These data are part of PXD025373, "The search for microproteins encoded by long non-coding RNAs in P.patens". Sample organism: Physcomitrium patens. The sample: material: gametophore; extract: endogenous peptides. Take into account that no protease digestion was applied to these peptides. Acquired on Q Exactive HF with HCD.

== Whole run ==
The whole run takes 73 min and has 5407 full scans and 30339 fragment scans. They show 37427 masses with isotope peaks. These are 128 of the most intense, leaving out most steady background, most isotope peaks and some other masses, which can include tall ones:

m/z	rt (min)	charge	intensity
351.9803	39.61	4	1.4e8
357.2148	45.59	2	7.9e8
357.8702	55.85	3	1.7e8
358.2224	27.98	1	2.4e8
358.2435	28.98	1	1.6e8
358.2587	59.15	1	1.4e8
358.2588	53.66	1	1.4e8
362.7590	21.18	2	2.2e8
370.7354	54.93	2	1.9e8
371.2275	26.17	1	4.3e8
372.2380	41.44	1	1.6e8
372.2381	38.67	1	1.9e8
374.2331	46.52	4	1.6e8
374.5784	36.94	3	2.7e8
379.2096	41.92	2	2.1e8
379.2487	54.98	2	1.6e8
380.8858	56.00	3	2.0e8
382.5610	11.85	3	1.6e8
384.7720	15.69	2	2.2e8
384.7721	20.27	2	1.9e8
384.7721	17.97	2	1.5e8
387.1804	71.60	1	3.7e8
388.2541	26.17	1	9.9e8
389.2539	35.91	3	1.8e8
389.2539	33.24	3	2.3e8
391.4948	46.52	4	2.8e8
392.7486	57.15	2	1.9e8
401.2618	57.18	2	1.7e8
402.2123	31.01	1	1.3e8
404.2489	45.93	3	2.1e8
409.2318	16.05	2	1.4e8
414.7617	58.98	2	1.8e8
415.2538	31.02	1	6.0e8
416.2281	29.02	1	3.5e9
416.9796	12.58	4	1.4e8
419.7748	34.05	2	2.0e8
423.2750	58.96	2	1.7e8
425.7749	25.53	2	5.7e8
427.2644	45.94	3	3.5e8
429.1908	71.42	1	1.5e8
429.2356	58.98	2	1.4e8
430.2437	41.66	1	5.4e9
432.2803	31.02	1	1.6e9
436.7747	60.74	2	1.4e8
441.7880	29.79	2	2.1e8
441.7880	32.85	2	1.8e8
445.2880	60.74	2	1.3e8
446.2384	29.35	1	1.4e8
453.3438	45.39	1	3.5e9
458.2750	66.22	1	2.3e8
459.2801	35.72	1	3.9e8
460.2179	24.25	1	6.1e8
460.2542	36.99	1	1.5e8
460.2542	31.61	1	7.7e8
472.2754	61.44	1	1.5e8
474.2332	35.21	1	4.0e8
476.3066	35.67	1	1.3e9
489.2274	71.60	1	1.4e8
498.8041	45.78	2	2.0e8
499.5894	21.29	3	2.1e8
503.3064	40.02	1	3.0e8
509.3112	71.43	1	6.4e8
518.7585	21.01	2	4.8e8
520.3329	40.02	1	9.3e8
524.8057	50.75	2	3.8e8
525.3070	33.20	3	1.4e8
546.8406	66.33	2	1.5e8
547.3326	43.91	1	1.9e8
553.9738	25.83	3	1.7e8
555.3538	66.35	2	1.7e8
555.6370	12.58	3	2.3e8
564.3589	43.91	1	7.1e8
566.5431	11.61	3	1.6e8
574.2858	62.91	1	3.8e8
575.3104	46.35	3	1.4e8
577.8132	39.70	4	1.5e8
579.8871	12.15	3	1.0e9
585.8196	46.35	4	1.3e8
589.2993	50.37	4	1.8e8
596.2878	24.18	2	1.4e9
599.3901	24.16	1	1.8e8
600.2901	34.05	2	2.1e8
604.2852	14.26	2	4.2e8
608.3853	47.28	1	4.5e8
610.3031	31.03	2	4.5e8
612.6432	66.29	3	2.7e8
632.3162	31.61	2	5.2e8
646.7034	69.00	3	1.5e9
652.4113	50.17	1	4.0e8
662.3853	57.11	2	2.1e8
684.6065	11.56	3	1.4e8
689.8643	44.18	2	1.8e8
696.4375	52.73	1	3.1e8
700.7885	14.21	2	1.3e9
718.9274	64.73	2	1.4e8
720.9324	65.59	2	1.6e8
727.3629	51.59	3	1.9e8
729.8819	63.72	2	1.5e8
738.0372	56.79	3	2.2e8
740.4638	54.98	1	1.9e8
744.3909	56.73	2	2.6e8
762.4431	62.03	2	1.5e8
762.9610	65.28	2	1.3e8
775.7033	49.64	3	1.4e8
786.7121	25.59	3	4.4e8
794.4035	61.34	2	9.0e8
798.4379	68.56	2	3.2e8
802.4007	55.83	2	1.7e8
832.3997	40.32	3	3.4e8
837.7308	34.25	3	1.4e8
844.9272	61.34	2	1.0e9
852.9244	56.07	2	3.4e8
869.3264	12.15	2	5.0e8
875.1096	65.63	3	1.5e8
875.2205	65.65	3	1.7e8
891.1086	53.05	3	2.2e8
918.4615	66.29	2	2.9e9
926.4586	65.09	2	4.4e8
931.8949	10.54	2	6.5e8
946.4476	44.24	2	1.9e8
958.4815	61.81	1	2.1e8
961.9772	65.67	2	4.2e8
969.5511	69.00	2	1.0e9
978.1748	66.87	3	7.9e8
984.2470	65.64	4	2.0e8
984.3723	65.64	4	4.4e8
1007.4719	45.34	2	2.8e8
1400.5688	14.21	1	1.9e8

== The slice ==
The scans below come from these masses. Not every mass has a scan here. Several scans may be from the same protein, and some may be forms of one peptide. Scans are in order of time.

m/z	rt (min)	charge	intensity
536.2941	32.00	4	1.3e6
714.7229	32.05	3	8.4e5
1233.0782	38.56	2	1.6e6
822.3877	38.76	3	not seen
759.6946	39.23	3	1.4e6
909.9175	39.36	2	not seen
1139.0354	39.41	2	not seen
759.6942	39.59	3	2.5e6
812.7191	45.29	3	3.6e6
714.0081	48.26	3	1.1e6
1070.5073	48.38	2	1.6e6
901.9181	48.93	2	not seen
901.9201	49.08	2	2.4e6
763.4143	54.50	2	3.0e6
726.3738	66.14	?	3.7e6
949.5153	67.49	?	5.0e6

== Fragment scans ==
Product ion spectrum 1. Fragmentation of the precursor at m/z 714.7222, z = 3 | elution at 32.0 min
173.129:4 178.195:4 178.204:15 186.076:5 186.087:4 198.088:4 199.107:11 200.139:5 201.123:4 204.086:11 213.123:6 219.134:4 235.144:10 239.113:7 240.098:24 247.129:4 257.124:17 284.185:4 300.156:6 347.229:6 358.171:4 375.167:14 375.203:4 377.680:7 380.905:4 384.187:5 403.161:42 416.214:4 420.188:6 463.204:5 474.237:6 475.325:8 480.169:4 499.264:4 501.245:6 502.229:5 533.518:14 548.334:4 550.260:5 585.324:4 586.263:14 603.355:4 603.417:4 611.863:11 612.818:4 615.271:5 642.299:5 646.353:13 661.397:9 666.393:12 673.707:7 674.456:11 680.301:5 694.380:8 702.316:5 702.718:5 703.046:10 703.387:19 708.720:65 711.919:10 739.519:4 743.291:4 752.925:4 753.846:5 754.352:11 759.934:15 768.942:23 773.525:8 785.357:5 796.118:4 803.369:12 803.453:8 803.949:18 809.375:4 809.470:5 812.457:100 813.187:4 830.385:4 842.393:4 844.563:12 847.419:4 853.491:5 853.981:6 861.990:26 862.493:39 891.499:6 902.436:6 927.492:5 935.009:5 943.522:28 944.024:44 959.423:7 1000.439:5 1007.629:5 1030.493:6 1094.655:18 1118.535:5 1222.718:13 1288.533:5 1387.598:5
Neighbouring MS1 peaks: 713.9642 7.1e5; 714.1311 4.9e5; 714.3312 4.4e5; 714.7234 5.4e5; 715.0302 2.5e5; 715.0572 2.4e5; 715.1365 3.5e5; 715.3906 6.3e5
Sequence: QQYVSNTVQSYAVAKKKLS 99%
Marked peaks:
internal AK 200.14
y2-H2O 201.12
y2 219.13
b2-H2O 239.11
b2-NH3 240.10
b2 257.12
y3 347.23
b3-NH3 403.16
internal TVQS 416.21
b3 420.19
y4 475.33
b4-H2O 501.25
b4-NH3 502.23
y11-NH3 2+ 603.36
y5 603.42
y11 2+ 611.86
y12 2+ 661.40
y6 674.46
b6-H2O 702.32
precursor-H2O 3+ 708.72
y13 2+ 711.92
y14-H2O 2+ 759.93
y14 2+ 768.94
y7 773.53
b7-H2O 803.37
y15-H2O 2+ 803.45
y15-NH3 2+ 803.95
y15 2+ 812.46
y8 844.56
y16 2+ 861.99
y16 2+ isotope 862.49
b8-H2O 902.44
y17-NH3 2+ 935.01
y17 2+ 943.52
y17 2+ isotope 944.02
y9 1007.63
b9-H2O 1030.49
y10 1094.66
y11 1222.72

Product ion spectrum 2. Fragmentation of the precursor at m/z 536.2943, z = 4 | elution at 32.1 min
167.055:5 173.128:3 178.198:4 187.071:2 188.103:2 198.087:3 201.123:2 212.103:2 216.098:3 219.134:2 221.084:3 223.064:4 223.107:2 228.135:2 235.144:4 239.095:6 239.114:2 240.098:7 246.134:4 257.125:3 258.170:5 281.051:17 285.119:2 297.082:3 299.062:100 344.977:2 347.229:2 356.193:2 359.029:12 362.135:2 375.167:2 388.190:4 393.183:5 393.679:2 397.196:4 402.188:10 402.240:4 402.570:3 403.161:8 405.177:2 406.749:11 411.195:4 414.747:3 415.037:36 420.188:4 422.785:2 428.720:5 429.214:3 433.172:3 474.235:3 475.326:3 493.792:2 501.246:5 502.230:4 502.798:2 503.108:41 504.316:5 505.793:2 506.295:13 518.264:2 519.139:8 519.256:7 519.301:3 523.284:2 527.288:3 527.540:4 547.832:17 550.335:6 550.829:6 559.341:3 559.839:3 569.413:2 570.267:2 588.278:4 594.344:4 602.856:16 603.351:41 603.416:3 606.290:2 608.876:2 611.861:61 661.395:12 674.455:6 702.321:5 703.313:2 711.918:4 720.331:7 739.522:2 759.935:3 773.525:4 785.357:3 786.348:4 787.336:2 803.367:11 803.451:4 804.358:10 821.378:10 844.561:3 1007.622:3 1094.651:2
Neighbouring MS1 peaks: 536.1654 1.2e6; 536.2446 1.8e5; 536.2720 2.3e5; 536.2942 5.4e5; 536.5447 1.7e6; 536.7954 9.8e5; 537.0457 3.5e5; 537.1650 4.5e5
The same neutral mass as scan 1, in a different charge state and at about the same time. Shared peaks include that scan's y6, y7, y8, y9, y10, y11 2+, y12 2+ and y13 2+.
Sequence: QQYVSNTVQSYAVAKKKLS 99%
Marked peaks:
internal NT-CO 188.10
internal NT-H2O 198.09
y2-H2O 201.12
internal NT 216.10
y2 219.13
internal VQ 228.14
b2-H2O 239.11
b2-NH3 240.10
b2 257.13
y3 347.23
b3-NH3 403.16
b3 420.19
y8 2+ 422.79
y4 475.33
b4-H2O 501.25
b4-NH3 502.23
y9 2+ 504.32
b4 519.26
y10 2+ 547.83
b5-H2O 588.28
y11-H2O 2+ 602.86
y11-NH3 2+ 603.35
y5 603.42
b5 606.29
y11 2+ 611.86
y12 2+ 661.40
y6 674.46
b6-H2O 702.32
y13 2+ 711.92
b6 720.33
y14-H2O 2+ 759.94
y7 773.53
b7-H2O 803.37
y15-H2O 2+ 803.45
b7-NH3 804.36
b7 821.38
y8 844.56
y9 1007.62
y10 1094.65

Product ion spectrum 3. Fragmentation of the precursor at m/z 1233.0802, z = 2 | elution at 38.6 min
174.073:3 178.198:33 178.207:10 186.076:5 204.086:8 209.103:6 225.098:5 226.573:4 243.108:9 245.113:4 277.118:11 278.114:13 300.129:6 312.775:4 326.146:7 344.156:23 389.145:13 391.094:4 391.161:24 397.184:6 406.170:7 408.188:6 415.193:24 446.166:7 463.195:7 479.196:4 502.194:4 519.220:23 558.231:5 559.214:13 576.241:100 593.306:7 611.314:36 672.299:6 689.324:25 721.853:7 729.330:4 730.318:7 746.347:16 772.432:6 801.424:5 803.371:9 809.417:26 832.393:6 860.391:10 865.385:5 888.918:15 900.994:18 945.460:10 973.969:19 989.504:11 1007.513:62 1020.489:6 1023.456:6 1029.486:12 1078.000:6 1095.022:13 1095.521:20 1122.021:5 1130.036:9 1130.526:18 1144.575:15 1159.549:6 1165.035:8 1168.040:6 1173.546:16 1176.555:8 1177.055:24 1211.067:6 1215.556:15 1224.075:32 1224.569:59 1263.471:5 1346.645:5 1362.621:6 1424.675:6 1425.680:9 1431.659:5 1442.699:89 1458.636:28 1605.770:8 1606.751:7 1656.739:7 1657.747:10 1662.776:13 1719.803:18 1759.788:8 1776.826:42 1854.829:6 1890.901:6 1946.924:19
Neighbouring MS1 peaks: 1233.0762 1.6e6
Sequence: [+42.0106]-AYNQGLGGGYPNSHPTPTPVAHST 99%
Marked peaks:
internal AH 209.10
internal SH 225.10
internal NQ 243.11
b2 277.12
internal YN 278.11
internal NQG 300.13
y3-H2O 326.15
y3 344.16
b3 391.16
y4-H2O 397.18
internal YNQ 406.17
y4 415.19
internal YNQG 463.20
b4-NH3 502.19
b4 519.22
b5-H2O 558.23
b5-NH3 559.21
b5 576.24
y6-H2O 593.31
y6 611.31
b6-NH3 672.30
b6 689.32
y14 2+ 721.85
b7 746.35
b8 803.37
y8 809.42
a9 832.39
b9 860.39
y18 2+ 888.92
y19 2+ 945.46
y20 2+ 973.97
y10-H2O 989.50
y10 1007.51
b10 1023.46
y21-NH3 2+ 1029.49
y22 2+ 1095.02
y22 2+ isotope 1095.52
b22 2+ 1130.04
y11 1144.58
b23-NH3 2+ 1165.04
y23-NH3 2+ 1168.04
b23 2+ 1173.55
y23 2+ 1176.56
precursor-H2O 2+ 1224.08
precursor-NH3 2+ 1224.57
y14-NH3 1425.68
y14 1442.70
b14 1458.64
y15 1605.77
b16 1656.74
b16 isotope 1657.75
y16 1662.78
y17 1719.80
y18-NH3 1759.79
y18 1776.83
b18 1854.83
y20 1946.92

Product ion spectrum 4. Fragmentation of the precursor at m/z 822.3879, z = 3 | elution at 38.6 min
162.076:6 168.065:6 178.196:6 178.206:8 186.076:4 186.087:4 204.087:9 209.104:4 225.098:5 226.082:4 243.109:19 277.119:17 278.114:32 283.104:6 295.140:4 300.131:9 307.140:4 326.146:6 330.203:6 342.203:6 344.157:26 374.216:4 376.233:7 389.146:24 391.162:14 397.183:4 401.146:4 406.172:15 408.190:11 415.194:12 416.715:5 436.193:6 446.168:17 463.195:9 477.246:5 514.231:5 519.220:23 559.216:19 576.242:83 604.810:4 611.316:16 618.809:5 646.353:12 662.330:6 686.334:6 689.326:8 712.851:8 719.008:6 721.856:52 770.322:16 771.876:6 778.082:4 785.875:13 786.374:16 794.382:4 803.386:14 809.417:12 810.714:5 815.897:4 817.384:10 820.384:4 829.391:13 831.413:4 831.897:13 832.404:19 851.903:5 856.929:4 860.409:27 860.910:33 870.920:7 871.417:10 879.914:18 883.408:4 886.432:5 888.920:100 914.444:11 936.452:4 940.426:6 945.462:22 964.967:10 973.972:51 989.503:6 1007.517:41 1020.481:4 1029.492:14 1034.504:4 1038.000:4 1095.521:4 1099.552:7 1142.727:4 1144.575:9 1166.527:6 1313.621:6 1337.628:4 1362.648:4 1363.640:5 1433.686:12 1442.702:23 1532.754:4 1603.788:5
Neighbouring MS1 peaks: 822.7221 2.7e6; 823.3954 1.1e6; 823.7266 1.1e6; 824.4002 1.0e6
The same neutral mass as scan 3, in a different charge state and at about the same time. Shared peaks include scan 3's y8, y10, y11, y14, y14 2+, y18 2+, y19 2+ and y20 2+.
Sequence: [+42.0106]-AYNQGLGGGYPNSHPTPTPVAHST 99%
Marked peaks:
internal QG 186.09
internal AH 209.10
internal SH 225.10
internal NQ 243.11
b2 277.12
internal YN 278.11
internal NQG 300.13
y3-H2O 326.15
y3 344.16
b3 391.16
y4-H2O 397.18
internal YNQ 406.17
y4 415.19
internal PNSH 436.19
internal YNQG 463.20
b4 519.22
b5-NH3 559.22
b5 576.24
y6 611.32
b6 689.33
y14-H2O 2+ 712.85
y14 2+ 721.86
y15-H2O 2+ 794.38
y15 2+ 803.39
y8 809.42
y16 2+ 831.90
y16 2+ isotope 832.40
y17-NH3 2+ 851.90
y17 2+ 860.41
y17 2+ isotope 860.91
y18-H2O 2+ 879.91
y18 2+ 888.92
y19-H2O 2+ 936.45
y19 2+ 945.46
y20-H2O 2+ 964.97
y20 2+ 973.97
y10-H2O 989.50
y10 1007.52
y21-NH3 2+ 1029.49
y21 2+ 1038.00
y11 1144.58
y14 1442.70

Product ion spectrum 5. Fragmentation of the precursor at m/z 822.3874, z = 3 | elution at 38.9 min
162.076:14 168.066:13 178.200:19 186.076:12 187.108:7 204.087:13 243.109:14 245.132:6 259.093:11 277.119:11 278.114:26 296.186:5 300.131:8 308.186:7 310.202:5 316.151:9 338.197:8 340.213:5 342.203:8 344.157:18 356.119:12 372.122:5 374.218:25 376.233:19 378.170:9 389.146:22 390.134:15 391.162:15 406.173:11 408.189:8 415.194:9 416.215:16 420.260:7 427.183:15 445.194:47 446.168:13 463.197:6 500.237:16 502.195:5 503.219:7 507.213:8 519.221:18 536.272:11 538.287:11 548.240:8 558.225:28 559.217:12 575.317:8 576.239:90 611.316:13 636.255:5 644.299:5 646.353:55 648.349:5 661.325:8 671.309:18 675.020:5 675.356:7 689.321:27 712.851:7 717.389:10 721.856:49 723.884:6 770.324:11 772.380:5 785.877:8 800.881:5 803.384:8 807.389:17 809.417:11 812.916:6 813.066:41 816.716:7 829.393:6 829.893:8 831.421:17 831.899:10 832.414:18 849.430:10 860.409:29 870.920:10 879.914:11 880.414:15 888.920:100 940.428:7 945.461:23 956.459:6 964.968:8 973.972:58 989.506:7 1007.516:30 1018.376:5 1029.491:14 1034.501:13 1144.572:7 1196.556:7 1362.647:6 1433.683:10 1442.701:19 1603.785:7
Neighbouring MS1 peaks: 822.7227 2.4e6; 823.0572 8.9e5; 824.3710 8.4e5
The same precursor as scan 4 and at about the same time. Recurring here: that scan's y14, y14 2+, y15 2+, y16 2+, y17 2+, y18 2+, y19 2+ and y20 2+.
Sequence: [+42.0106]-AYNQGLGGGYPNSHPTPTPVAHST 99%
Marked peaks:
internal NQ 243.11
b2 277.12
internal YN 278.11
internal NQG 300.13
y3 344.16
b3 391.16
internal YNQ 406.17
y4 415.19
internal YNQG 463.20
b4-NH3 502.20
b4 519.22
b5-NH3 559.22
b5 576.24
y6 611.32
b6-H2O 671.31
b6 689.32
y14-H2O 2+ 712.85
y14 2+ 721.86
y15 2+ 803.38
y8 809.42
precursor-NH3 3+ 816.72
y16 2+ 831.90
y17 2+ 860.41
y18-H2O 2+ 879.91
y18-NH3 2+ 880.41
y18 2+ 888.92
y19 2+ 945.46
y20-H2O 2+ 964.97
y20 2+ 973.97
y10-H2O 989.51
y10 1007.52
y21-NH3 2+ 1029.49
y11 1144.57
y14 1442.70

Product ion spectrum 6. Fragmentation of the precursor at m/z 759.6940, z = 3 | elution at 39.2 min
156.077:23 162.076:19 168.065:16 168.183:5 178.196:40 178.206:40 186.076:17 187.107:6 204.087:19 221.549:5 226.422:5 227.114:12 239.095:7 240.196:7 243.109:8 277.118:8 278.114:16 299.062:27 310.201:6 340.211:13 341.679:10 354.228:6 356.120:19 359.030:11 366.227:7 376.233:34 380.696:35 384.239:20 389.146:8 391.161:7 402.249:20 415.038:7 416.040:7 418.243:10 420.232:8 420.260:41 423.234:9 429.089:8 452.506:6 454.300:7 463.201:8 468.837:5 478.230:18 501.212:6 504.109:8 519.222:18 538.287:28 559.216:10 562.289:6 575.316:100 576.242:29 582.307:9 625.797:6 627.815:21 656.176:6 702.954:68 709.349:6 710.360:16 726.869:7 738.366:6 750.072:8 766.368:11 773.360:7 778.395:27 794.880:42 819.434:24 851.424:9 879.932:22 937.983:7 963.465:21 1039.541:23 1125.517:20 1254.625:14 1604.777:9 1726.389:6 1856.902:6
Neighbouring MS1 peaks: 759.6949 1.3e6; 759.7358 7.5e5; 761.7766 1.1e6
Compared with scan 5, this peptide measures about 188.08 Da lighter. Shared peaks include that scan's b2, b3, b4 and b5. Moved by the same mass: that scan's y3 to 156.08 (y1 here), y4 to 227.11 (y2 here), y6 to 423.23 (y4 here), y10 to 819.43 (y8 here), y14 to 1254.63 (y12 here).
Sequence: [+42.0106]-AYNQGLGGGYPNSHPTPTPVAH 99%
Marked peaks:
y1 156.08
y2 227.11
b2 277.12
internal GGY 278.11
b3 391.16
y4 423.23
b4-H2O 501.21
b4 519.22
b5-NH3 559.22
b5 576.24
y12 2+ 627.82
y13 2+ 709.35
y15 2+ 766.37
y16 2+ 794.88
y8 819.43
y17 2+ 851.42
y18 2+ 879.93
y12 1254.63

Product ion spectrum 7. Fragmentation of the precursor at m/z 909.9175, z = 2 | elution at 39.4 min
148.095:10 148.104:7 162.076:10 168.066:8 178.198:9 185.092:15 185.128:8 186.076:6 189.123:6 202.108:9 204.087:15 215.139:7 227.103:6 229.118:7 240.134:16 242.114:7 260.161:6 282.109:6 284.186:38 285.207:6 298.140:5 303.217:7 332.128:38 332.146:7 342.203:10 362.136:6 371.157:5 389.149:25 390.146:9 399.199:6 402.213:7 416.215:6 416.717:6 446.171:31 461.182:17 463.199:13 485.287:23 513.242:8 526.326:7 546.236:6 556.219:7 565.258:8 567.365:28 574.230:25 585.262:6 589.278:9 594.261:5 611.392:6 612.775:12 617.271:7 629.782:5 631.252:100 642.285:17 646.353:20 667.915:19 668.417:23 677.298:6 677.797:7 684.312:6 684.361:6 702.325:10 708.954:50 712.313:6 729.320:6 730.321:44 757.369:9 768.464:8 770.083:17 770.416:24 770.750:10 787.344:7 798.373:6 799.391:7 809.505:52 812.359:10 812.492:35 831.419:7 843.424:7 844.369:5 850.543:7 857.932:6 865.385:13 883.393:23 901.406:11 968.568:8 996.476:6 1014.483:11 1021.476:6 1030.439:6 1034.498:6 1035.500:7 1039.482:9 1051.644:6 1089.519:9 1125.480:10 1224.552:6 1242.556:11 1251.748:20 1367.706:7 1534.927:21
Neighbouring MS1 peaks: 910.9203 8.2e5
Sequence: [+42.0106]-AAM[+15.9949]GGQGVGGGGGQVESTALG 99%
Marked peaks:
b2 185.09
y2 189.12
y3 260.16
b3 332.13
b4 389.15
internal M[+15.9949]GGQ 390.15
b5 446.17
a6 546.24
b6-H2O 556.22
b6 574.23
b7 631.25
a8 702.33
b8-H2O 712.31
b8 730.32
b9 787.34
y9-H2O 843.42
b10 844.37
precursor-NH3 2+ 901.41
y12-H2O 1014.48
y13 1089.52
b14-H2O 1125.48
b15-H2O 1224.55
b15 1242.56

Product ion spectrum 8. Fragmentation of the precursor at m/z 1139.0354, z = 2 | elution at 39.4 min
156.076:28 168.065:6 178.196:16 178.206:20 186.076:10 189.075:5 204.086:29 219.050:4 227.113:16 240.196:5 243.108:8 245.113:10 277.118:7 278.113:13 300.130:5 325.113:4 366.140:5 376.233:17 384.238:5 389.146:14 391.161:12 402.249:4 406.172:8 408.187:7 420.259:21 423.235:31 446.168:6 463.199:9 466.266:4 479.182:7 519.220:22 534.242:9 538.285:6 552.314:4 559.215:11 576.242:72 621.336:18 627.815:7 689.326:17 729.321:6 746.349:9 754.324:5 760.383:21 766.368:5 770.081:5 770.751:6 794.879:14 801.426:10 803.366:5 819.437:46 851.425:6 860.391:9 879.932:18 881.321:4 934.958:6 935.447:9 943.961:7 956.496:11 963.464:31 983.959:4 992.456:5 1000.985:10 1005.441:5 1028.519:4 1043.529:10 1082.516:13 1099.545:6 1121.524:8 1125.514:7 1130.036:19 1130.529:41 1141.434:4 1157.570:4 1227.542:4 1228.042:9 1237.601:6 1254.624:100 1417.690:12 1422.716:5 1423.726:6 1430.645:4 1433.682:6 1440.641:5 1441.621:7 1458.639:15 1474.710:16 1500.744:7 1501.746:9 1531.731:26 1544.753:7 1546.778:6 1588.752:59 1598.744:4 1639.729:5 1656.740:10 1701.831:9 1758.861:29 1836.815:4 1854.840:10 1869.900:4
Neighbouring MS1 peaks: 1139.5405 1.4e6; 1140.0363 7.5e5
The same neutral mass as scan 6, at another charge and at about the same time. The peaks in common include that scan's y4, y8, y12, y12 2+, y15 2+, y16 2+, y17 2+ and y18 2+.
Sequence: [+42.0106]-AYNQGLGGGYPNSHPTPTPVAH 99%
Marked peaks:
y1 156.08
y2 227.11
internal NQ 243.11
b2 277.12
internal YN 278.11
internal NQG 300.13
b3 391.16
internal YNQ 406.17
y4 423.24
internal PTPVA 466.27
b4 519.22
b5-NH3 559.22
b5 576.24
y6 621.34
y12 2+ 627.82
b6 689.33
b7-NH3 729.32
b7 746.35
y15 2+ 766.37
y16 2+ 794.88
y8-H2O 801.43
b8 803.37
y8 819.44
y17 2+ 851.43
b9 860.39
y18 2+ 879.93
y19-H2O 2+ 934.96
y19-NH3 2+ 935.45
y19 2+ 943.96
y9 956.50
y20 2+ 1000.99
b10-H2O 1005.44
y10 1043.53
y21 2+ 1082.52
precursor-H2O 2+ 1130.04
precursor-NH3 2+ 1130.53
y11 1157.57
y12-NH3 1237.60
y12 1254.62
y13 1417.69
a14 1430.65
b14-H2O 1440.64
b14-NH3 1441.62
b14 1458.64
y14 1474.71
y15 1531.73
y16 1588.75
b16-NH3 1639.73
b16 1656.74
y17 1701.83
y18 1758.86
b18 1854.84
y19-NH3 1869.90

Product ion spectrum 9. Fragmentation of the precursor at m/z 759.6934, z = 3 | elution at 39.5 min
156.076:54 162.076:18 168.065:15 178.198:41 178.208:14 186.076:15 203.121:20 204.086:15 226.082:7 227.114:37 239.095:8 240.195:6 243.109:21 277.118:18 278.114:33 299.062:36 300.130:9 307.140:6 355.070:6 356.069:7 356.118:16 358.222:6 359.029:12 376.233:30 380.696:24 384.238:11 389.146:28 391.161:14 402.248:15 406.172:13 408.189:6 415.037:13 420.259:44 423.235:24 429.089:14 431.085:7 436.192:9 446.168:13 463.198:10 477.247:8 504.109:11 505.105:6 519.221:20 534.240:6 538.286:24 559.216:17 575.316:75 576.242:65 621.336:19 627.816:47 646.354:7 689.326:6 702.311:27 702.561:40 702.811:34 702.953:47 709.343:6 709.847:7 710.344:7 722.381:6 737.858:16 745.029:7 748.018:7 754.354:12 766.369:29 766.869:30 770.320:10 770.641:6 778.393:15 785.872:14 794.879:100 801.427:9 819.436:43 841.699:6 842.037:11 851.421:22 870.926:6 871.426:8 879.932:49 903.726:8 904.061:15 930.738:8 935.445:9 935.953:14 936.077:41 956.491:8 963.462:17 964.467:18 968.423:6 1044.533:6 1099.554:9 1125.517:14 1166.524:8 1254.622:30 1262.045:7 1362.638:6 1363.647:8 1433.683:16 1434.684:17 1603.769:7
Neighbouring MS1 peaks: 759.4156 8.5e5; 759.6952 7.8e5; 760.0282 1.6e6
The same precursor as scan 6 and at about the same time. Shared peaks include scan 6's y8, y12, y12 2+, y13 2+, y15 2+, y16 2+, y17 2+ and y18 2+.
Sequence: [+42.0106]-AYNQGLGGGYPNSHPTPTPVAH 99%
Marked peaks:
y1 156.08
y2 227.11
b2 277.12
internal GGY 278.11
internal NQG 300.13
b3 391.16
internal YNQ 406.17
y4 423.24
internal PNSH 436.19
b4 519.22
b5-NH3 559.22
b5 576.24
y6 621.34
y12 2+ 627.82
b6 689.33
y13 2+ 709.34
y13 2+ isotope 709.85
y13 2+ 2nd isotope 710.34
y7 722.38
y14 2+ 737.86
y15 2+ 766.37
y15 2+ isotope 766.87
y16-H2O 2+ 785.87
y16 2+ 794.88
y8-H2O 801.43
y8 819.44
y17 2+ 851.42
y18-H2O 2+ 870.93
y18-NH3 2+ 871.43
y18 2+ 879.93
y19-NH3 2+ 935.45
y19-NH3 2+ isotope 935.95
y9 956.49
y12 1254.62

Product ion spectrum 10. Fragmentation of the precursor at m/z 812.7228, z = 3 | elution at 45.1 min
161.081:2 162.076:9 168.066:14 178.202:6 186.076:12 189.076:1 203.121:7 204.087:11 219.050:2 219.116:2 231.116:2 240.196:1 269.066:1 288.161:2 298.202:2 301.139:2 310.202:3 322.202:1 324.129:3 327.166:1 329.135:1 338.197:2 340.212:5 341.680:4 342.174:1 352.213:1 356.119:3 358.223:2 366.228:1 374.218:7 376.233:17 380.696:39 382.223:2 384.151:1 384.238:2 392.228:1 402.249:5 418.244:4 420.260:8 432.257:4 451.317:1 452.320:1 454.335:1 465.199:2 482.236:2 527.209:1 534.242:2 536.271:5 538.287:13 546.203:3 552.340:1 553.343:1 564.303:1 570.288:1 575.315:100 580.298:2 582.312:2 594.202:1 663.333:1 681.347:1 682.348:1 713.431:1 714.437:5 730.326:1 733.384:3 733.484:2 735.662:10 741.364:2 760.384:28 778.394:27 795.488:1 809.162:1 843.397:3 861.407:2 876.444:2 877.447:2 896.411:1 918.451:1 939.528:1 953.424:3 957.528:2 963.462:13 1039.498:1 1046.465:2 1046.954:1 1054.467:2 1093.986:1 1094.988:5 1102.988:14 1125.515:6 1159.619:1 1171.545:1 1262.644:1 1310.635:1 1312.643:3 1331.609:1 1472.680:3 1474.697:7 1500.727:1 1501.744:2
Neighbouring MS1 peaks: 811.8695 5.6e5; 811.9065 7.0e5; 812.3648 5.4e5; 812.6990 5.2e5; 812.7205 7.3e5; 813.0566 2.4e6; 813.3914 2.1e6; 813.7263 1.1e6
Sequence: no confident match

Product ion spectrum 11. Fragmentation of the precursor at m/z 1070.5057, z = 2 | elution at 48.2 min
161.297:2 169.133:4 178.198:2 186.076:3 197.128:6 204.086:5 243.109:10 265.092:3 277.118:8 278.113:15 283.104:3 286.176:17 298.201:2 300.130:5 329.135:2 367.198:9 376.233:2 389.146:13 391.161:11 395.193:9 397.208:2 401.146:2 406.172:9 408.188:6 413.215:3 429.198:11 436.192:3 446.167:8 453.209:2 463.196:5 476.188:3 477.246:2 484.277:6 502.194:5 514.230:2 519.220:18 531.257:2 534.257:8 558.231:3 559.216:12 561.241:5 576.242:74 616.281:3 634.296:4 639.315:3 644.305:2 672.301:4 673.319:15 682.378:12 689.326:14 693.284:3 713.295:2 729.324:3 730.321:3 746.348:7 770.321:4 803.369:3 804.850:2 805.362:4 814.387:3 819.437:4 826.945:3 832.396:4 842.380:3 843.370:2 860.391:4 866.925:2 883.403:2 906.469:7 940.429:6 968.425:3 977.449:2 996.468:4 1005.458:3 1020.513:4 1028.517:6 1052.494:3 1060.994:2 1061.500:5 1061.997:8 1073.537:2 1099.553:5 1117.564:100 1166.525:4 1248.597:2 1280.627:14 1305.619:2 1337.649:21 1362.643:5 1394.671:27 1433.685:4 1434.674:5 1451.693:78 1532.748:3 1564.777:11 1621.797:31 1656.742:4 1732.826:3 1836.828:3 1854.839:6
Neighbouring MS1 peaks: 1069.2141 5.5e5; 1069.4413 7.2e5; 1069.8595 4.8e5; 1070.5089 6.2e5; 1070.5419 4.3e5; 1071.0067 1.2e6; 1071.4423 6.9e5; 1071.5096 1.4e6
Relative to scan 8, this peptide measures about 137.06 Da lighter. Recurring here: that scan's b4, b5, b6, b7, b8, b9, b16 and b18. Moved by the same mass: that scan's y4 to 286.18 (y3 here), y6 to 484.28 (y5 here), y8 to 682.38 (y7 here), y9 to 819.44 (y8 here), y10 to 906.47 (y9 here).
Sequence: [+42.0106]-AYNQGLGGGYPNSHPTPTPVA 99%
Marked peaks:
internal PV-CO 169.13
internal PV 197.13
internal NQ 243.11
b2 277.12
internal YN 278.11
y3 286.18
internal NQG 300.13
b3 391.16
internal PTPT 397.21
internal YNQ 406.17
internal NQGL 413.22
internal PNSH 436.19
internal YNQG 463.20
y5 484.28
b4-NH3 502.19
b4 519.22
b5-H2O 558.23
b5-NH3 559.22
b5 576.24
internal PNSHPT 634.30
b6-NH3 672.30
y7 682.38
b6 689.33
b7-NH3 729.32
b7 746.35
b8 803.37
y8 819.44
a9 832.40
b9-H2O 842.38
b9-NH3 843.37
b9 860.39
y18-NH3 2+ 866.93
y9 906.47
y10 1020.51
precursor-H2O 2+ 1061.50
precursor-NH3 2+ 1062.00
y11-H2O 1099.55
y11 1117.56
y12 1280.63
y13 1337.65
y14 1394.67
y15-H2O 1433.69
y15-NH3 1434.67
y15 1451.69
y16 1564.78
y17 1621.80
b16 1656.74
y18-NH3 1732.83
b18-H2O 1836.83
b18 1854.84

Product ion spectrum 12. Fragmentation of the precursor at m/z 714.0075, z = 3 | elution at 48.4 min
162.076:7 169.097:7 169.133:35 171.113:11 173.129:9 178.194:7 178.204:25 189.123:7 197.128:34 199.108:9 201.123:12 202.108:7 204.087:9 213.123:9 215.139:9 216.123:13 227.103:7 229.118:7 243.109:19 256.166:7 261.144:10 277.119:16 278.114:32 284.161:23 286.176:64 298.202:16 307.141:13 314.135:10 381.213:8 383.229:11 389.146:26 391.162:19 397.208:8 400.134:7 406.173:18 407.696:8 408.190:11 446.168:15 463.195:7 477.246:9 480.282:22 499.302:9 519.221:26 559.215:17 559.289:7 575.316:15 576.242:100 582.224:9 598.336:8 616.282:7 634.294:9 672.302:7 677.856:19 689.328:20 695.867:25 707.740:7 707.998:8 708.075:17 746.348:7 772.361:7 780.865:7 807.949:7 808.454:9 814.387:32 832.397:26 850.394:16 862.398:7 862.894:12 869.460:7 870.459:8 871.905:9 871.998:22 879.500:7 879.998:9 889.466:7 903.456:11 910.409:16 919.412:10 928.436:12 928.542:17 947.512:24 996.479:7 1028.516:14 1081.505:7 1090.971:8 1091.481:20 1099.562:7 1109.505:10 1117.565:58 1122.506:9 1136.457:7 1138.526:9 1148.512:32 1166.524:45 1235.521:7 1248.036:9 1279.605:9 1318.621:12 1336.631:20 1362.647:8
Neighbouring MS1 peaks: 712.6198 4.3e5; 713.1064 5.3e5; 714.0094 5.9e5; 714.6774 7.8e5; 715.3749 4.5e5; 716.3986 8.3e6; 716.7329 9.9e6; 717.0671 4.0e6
Same neutral mass as scan 11, at another charge and at about the same time. Recurring here: scan 11's b2, b3, b4, b5, b6, b7, y3 and y11.
Sequence: [+42.0106]-AYNQGLGGGYPNSHPTPTPVA 90%
Marked peaks:
y2-H2O 171.11
y2 189.12
b2 277.12
internal GGY 278.11
y3 286.18
b3 391.16
internal PTPT 397.21
internal YNQ 406.17
internal YNQG 463.20
b4 519.22
b5-NH3 559.22
y11 2+ 559.29
b5 576.24
internal PNSHPT 634.29
b6-NH3 672.30
b6 689.33
b7 746.35
b18-NH3 2+ 919.41
y11-H2O 1099.56
y11 1117.57

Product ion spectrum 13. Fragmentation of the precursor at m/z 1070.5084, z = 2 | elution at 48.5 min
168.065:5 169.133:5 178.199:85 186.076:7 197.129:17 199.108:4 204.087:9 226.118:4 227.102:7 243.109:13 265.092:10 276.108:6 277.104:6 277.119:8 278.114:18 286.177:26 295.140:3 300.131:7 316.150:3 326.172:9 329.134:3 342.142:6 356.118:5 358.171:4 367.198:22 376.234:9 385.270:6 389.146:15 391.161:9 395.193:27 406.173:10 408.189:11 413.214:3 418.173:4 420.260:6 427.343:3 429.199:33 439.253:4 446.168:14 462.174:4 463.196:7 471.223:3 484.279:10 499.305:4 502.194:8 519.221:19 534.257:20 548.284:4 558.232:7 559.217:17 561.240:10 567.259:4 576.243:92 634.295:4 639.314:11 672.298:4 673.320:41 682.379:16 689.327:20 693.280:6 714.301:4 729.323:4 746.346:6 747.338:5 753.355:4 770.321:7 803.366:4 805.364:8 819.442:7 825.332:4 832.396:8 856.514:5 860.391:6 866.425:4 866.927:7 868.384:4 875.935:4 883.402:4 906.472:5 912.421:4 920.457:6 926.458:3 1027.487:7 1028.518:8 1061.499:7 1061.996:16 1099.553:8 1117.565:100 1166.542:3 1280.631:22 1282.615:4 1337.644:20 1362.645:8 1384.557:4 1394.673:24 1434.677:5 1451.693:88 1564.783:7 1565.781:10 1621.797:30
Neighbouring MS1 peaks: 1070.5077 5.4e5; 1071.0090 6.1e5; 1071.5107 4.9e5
Same neutral mass as scan 12, at another charge and at about the same time. Recurring here: scan 12's b2, b3, b4, b5, b6, b7, y3 and y11.
Sequence: [+42.0106]-AYNQGLGGGYPNSHPTPTPVA 99%
Marked peaks:
internal PV-CO 169.13
internal PV 197.13
internal PT 199.11
internal NQ 243.11
b2 277.12
internal YN 278.11
y3 286.18
internal NQG 300.13
b3 391.16
internal YNQ 406.17
internal NQGL 413.21
internal YNQG 463.20
y5 484.28
b4-NH3 502.19
b4 519.22
b5-H2O 558.23
b5-NH3 559.22
b5 576.24
internal PNSHPT 634.30
b6-NH3 672.30
y7 682.38
b6 689.33
b7-NH3 729.32
b7 746.35
b8 803.37
y8 819.44
a9 832.40
b9 860.39
y18-H2O 2+ 866.43
y18-NH3 2+ 866.93
y9 906.47
precursor-H2O 2+ 1061.50
precursor-NH3 2+ 1062.00
y11-H2O 1099.55
y11 1117.57
y12 1280.63
y13 1337.64
y14 1394.67
y15-NH3 1434.68
y15 1451.69
y16 1564.78
y16 isotope 1565.78
y17 1621.80

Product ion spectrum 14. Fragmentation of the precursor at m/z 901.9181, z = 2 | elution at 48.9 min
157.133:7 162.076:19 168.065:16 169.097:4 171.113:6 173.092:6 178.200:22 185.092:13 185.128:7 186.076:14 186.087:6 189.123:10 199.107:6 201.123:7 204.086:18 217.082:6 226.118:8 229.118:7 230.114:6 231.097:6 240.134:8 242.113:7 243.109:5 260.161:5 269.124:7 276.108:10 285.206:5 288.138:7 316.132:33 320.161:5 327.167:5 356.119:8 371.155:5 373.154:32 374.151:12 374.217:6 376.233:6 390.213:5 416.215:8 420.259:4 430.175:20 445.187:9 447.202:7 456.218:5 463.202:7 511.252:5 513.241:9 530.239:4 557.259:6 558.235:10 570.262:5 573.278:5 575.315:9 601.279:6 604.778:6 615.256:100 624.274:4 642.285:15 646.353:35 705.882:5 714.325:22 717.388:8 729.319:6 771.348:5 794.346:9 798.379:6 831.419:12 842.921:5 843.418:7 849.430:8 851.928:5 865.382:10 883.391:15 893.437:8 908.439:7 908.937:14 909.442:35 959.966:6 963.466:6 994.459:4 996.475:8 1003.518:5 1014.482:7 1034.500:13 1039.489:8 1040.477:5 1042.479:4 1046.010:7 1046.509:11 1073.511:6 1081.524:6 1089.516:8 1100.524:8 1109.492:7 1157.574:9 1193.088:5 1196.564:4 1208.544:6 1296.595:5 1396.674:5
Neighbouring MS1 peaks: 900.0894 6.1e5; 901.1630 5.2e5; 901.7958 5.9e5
Against scan 7, this peptide measures about 16.00 Da lighter. Shared peaks include scan 7's b2, y2, y3 and y13. Shifted by that mass: that scan's b3 to 316.13, b4 to 373.15, b5 to 430.18, b6 to 558.24, b7 to 615.26.
Sequence: [+42.0106]-AAMGGQGVGGGGGQVESTALG 99%
Marked peaks:
y2-H2O 171.11
b2 185.09
y2 189.12
internal GGQ 243.11
y3 260.16
a3 288.14
b3 316.13
b4 373.15
internal MGGQ 374.15
b5 430.18
a6 530.24
b6 558.24
b7 615.26
b8 714.33
b9 771.35
y9-H2O 843.42
y12-H2O 1014.48
y13 1089.52
b15-H2O 1208.54

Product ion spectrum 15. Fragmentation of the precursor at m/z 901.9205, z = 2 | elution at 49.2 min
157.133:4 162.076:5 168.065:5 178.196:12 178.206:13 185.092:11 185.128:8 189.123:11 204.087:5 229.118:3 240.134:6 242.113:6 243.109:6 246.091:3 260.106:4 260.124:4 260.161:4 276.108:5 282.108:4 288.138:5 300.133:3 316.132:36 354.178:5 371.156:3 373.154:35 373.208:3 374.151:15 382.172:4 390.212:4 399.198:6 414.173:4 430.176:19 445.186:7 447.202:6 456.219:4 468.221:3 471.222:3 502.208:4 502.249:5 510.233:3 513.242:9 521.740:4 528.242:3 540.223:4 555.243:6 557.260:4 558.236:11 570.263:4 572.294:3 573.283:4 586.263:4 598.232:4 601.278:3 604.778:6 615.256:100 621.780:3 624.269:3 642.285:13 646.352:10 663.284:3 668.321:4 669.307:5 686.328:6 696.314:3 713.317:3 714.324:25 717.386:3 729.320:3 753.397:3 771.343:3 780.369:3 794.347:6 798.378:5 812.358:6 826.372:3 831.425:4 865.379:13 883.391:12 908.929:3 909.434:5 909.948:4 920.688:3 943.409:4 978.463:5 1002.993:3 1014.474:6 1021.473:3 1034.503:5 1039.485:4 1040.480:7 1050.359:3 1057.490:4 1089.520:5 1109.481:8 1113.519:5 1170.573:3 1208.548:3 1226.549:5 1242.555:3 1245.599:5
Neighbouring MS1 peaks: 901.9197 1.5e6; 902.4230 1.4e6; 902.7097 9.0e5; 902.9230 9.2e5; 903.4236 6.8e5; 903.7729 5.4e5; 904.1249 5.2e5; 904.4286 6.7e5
The same precursor as scan 14 and at about the same time. Shared peaks include scan 14's b5, b6, b7, b8, b9, y2, y3 and y13.
Sequence: [+42.0106]-AAMGGQGVGGGGGQVESTALG 99%
Marked peaks:
internal AL-CO 157.13
b2 185.09
internal AL 185.13
y2 189.12
internal VE 229.12
internal STA-H2O 242.11
internal GGQ 243.11
internal MGG 246.09
internal AMG 260.11
internal STA 260.12
y3 260.16
a3 288.14
internal GGQG 300.13
b3 316.13
b4 373.15
internal STAL 373.21
internal MGGQ 374.15
b5 430.18
b6-H2O 540.22
b6 558.24
b7-NH3 598.23
b7 615.26
a8 686.33
b8-H2O 696.31
b8 714.32
b9 771.34
y12-H2O 1014.47
y13 1089.52
b14-H2O 1109.48
y14-H2O 1170.57
b15-H2O 1208.55
b15 1226.55
y15 1245.60

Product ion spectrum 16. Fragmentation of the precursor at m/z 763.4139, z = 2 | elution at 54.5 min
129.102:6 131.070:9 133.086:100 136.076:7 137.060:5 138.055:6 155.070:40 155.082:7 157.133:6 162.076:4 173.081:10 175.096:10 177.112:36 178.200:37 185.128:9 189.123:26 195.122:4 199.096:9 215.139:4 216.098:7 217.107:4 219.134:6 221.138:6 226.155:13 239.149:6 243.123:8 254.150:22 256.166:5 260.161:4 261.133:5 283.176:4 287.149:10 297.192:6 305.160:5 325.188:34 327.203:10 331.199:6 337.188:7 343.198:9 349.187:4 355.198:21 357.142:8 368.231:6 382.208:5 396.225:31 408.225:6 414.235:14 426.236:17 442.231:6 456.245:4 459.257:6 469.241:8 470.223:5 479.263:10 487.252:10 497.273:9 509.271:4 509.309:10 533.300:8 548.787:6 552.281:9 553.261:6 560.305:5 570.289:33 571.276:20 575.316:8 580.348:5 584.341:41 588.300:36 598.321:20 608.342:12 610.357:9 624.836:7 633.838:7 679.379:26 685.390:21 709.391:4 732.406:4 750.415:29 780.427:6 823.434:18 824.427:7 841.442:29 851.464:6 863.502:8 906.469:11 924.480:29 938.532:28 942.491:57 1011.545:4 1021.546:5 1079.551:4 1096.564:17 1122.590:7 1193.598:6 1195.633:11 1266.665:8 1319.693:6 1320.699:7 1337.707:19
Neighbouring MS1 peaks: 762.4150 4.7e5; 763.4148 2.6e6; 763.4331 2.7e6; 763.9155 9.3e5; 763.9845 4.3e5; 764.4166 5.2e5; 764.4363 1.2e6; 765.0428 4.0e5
Sequence: QSTGLTPGVTPGVAALG 99%
Marked peaks:
y2 189.12
b2 216.10
internal PGV 254.15
internal AAL 256.17
y3 260.16
internal PGVA 325.19
y4 331.20
internal TPGV 355.20
b4-NH3 357.14
internal PGVAA 396.23
a5 459.26
b5-H2O 469.24
b5-NH3 470.22
b5 487.25
internal PGVTPG 509.27
internal PGVAAL 509.31
a6 560.31
b6-H2O 570.29
b6-NH3 571.28
y7 584.34
b6 588.30
y8 685.39
b9-H2O 823.43
b9 841.44
b10-H2O 924.48
y11 938.53
b10 942.49
b12 1096.56
b13 1195.63
b14 1266.67
b15-H2O 1319.69
b15-H2O isotope 1320.70
b15 1337.71

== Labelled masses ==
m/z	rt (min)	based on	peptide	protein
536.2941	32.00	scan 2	QQYVSNTVQSYAVAKKKLS	Tubby C-terminal domain-containing protein (A9T2I3)
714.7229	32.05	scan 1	QQYVSNTVQSYAVAKKKLS	Tubby C-terminal domain-containing protein (A9T2I3)
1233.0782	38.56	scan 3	[+42.0106]-AYNQGLGGGYPNSHPTPTPVAHST	Tubby C-terminal domain-containing protein (A9T2I3)
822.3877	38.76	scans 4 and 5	[+42.0106]-AYNQGLGGGYPNSHPTPTPVAHST	Tubby C-terminal domain-containing protein (A9T2I3)
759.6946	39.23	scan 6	[+42.0106]-AYNQGLGGGYPNSHPTPTPVAH	Tubby C-terminal domain-containing protein (A9T2I3)
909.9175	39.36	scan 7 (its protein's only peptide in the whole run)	[+42.0106]-AAM[+15.9949]GGQGVGGGGGQVESTALG	TCP domain-containing protein (A0A7I4EUF2) (rests on one peptide)
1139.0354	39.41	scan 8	[+42.0106]-AYNQGLGGGYPNSHPTPTPVAH	Tubby C-terminal domain-containing protein (A9T2I3)
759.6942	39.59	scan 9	[+42.0106]-AYNQGLGGGYPNSHPTPTPVAH	Tubby C-terminal domain-containing protein (A9T2I3)
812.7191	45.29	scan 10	unassigned	-
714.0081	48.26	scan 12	[+42.0106]-AYNQGLGGGYPNSHPTPTPVA	Tubby C-terminal domain-containing protein (A9T2I3)
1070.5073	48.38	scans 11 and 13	[+42.0106]-AYNQGLGGGYPNSHPTPTPVA	Tubby C-terminal domain-containing protein (A9T2I3)
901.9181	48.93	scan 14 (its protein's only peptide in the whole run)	[+42.0106]-AAMGGQGVGGGGGQVESTALG	TCP domain-containing protein (A0A7I4EUF2) (rests on one peptide)
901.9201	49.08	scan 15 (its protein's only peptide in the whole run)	[+42.0106]-AAMGGQGVGGGGGQVESTALG	TCP domain-containing protein (A0A7I4EUF2) (rests on one peptide)
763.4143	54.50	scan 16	QSTGLTPGVTPGVAALG	Tubby C-terminal domain-containing protein (A9T2I3)
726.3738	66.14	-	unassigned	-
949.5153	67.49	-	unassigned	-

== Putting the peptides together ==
- Scans 1, 2, 3, 4, 5, 6, 8, 9, 11, 12, 13 and 16: 5 peptides of Tubby C-terminal domain-containing protein (LOC112290010, A9T2I3). These scans cover residues 2-25, 41-57 and 66-84 of its 252 residues.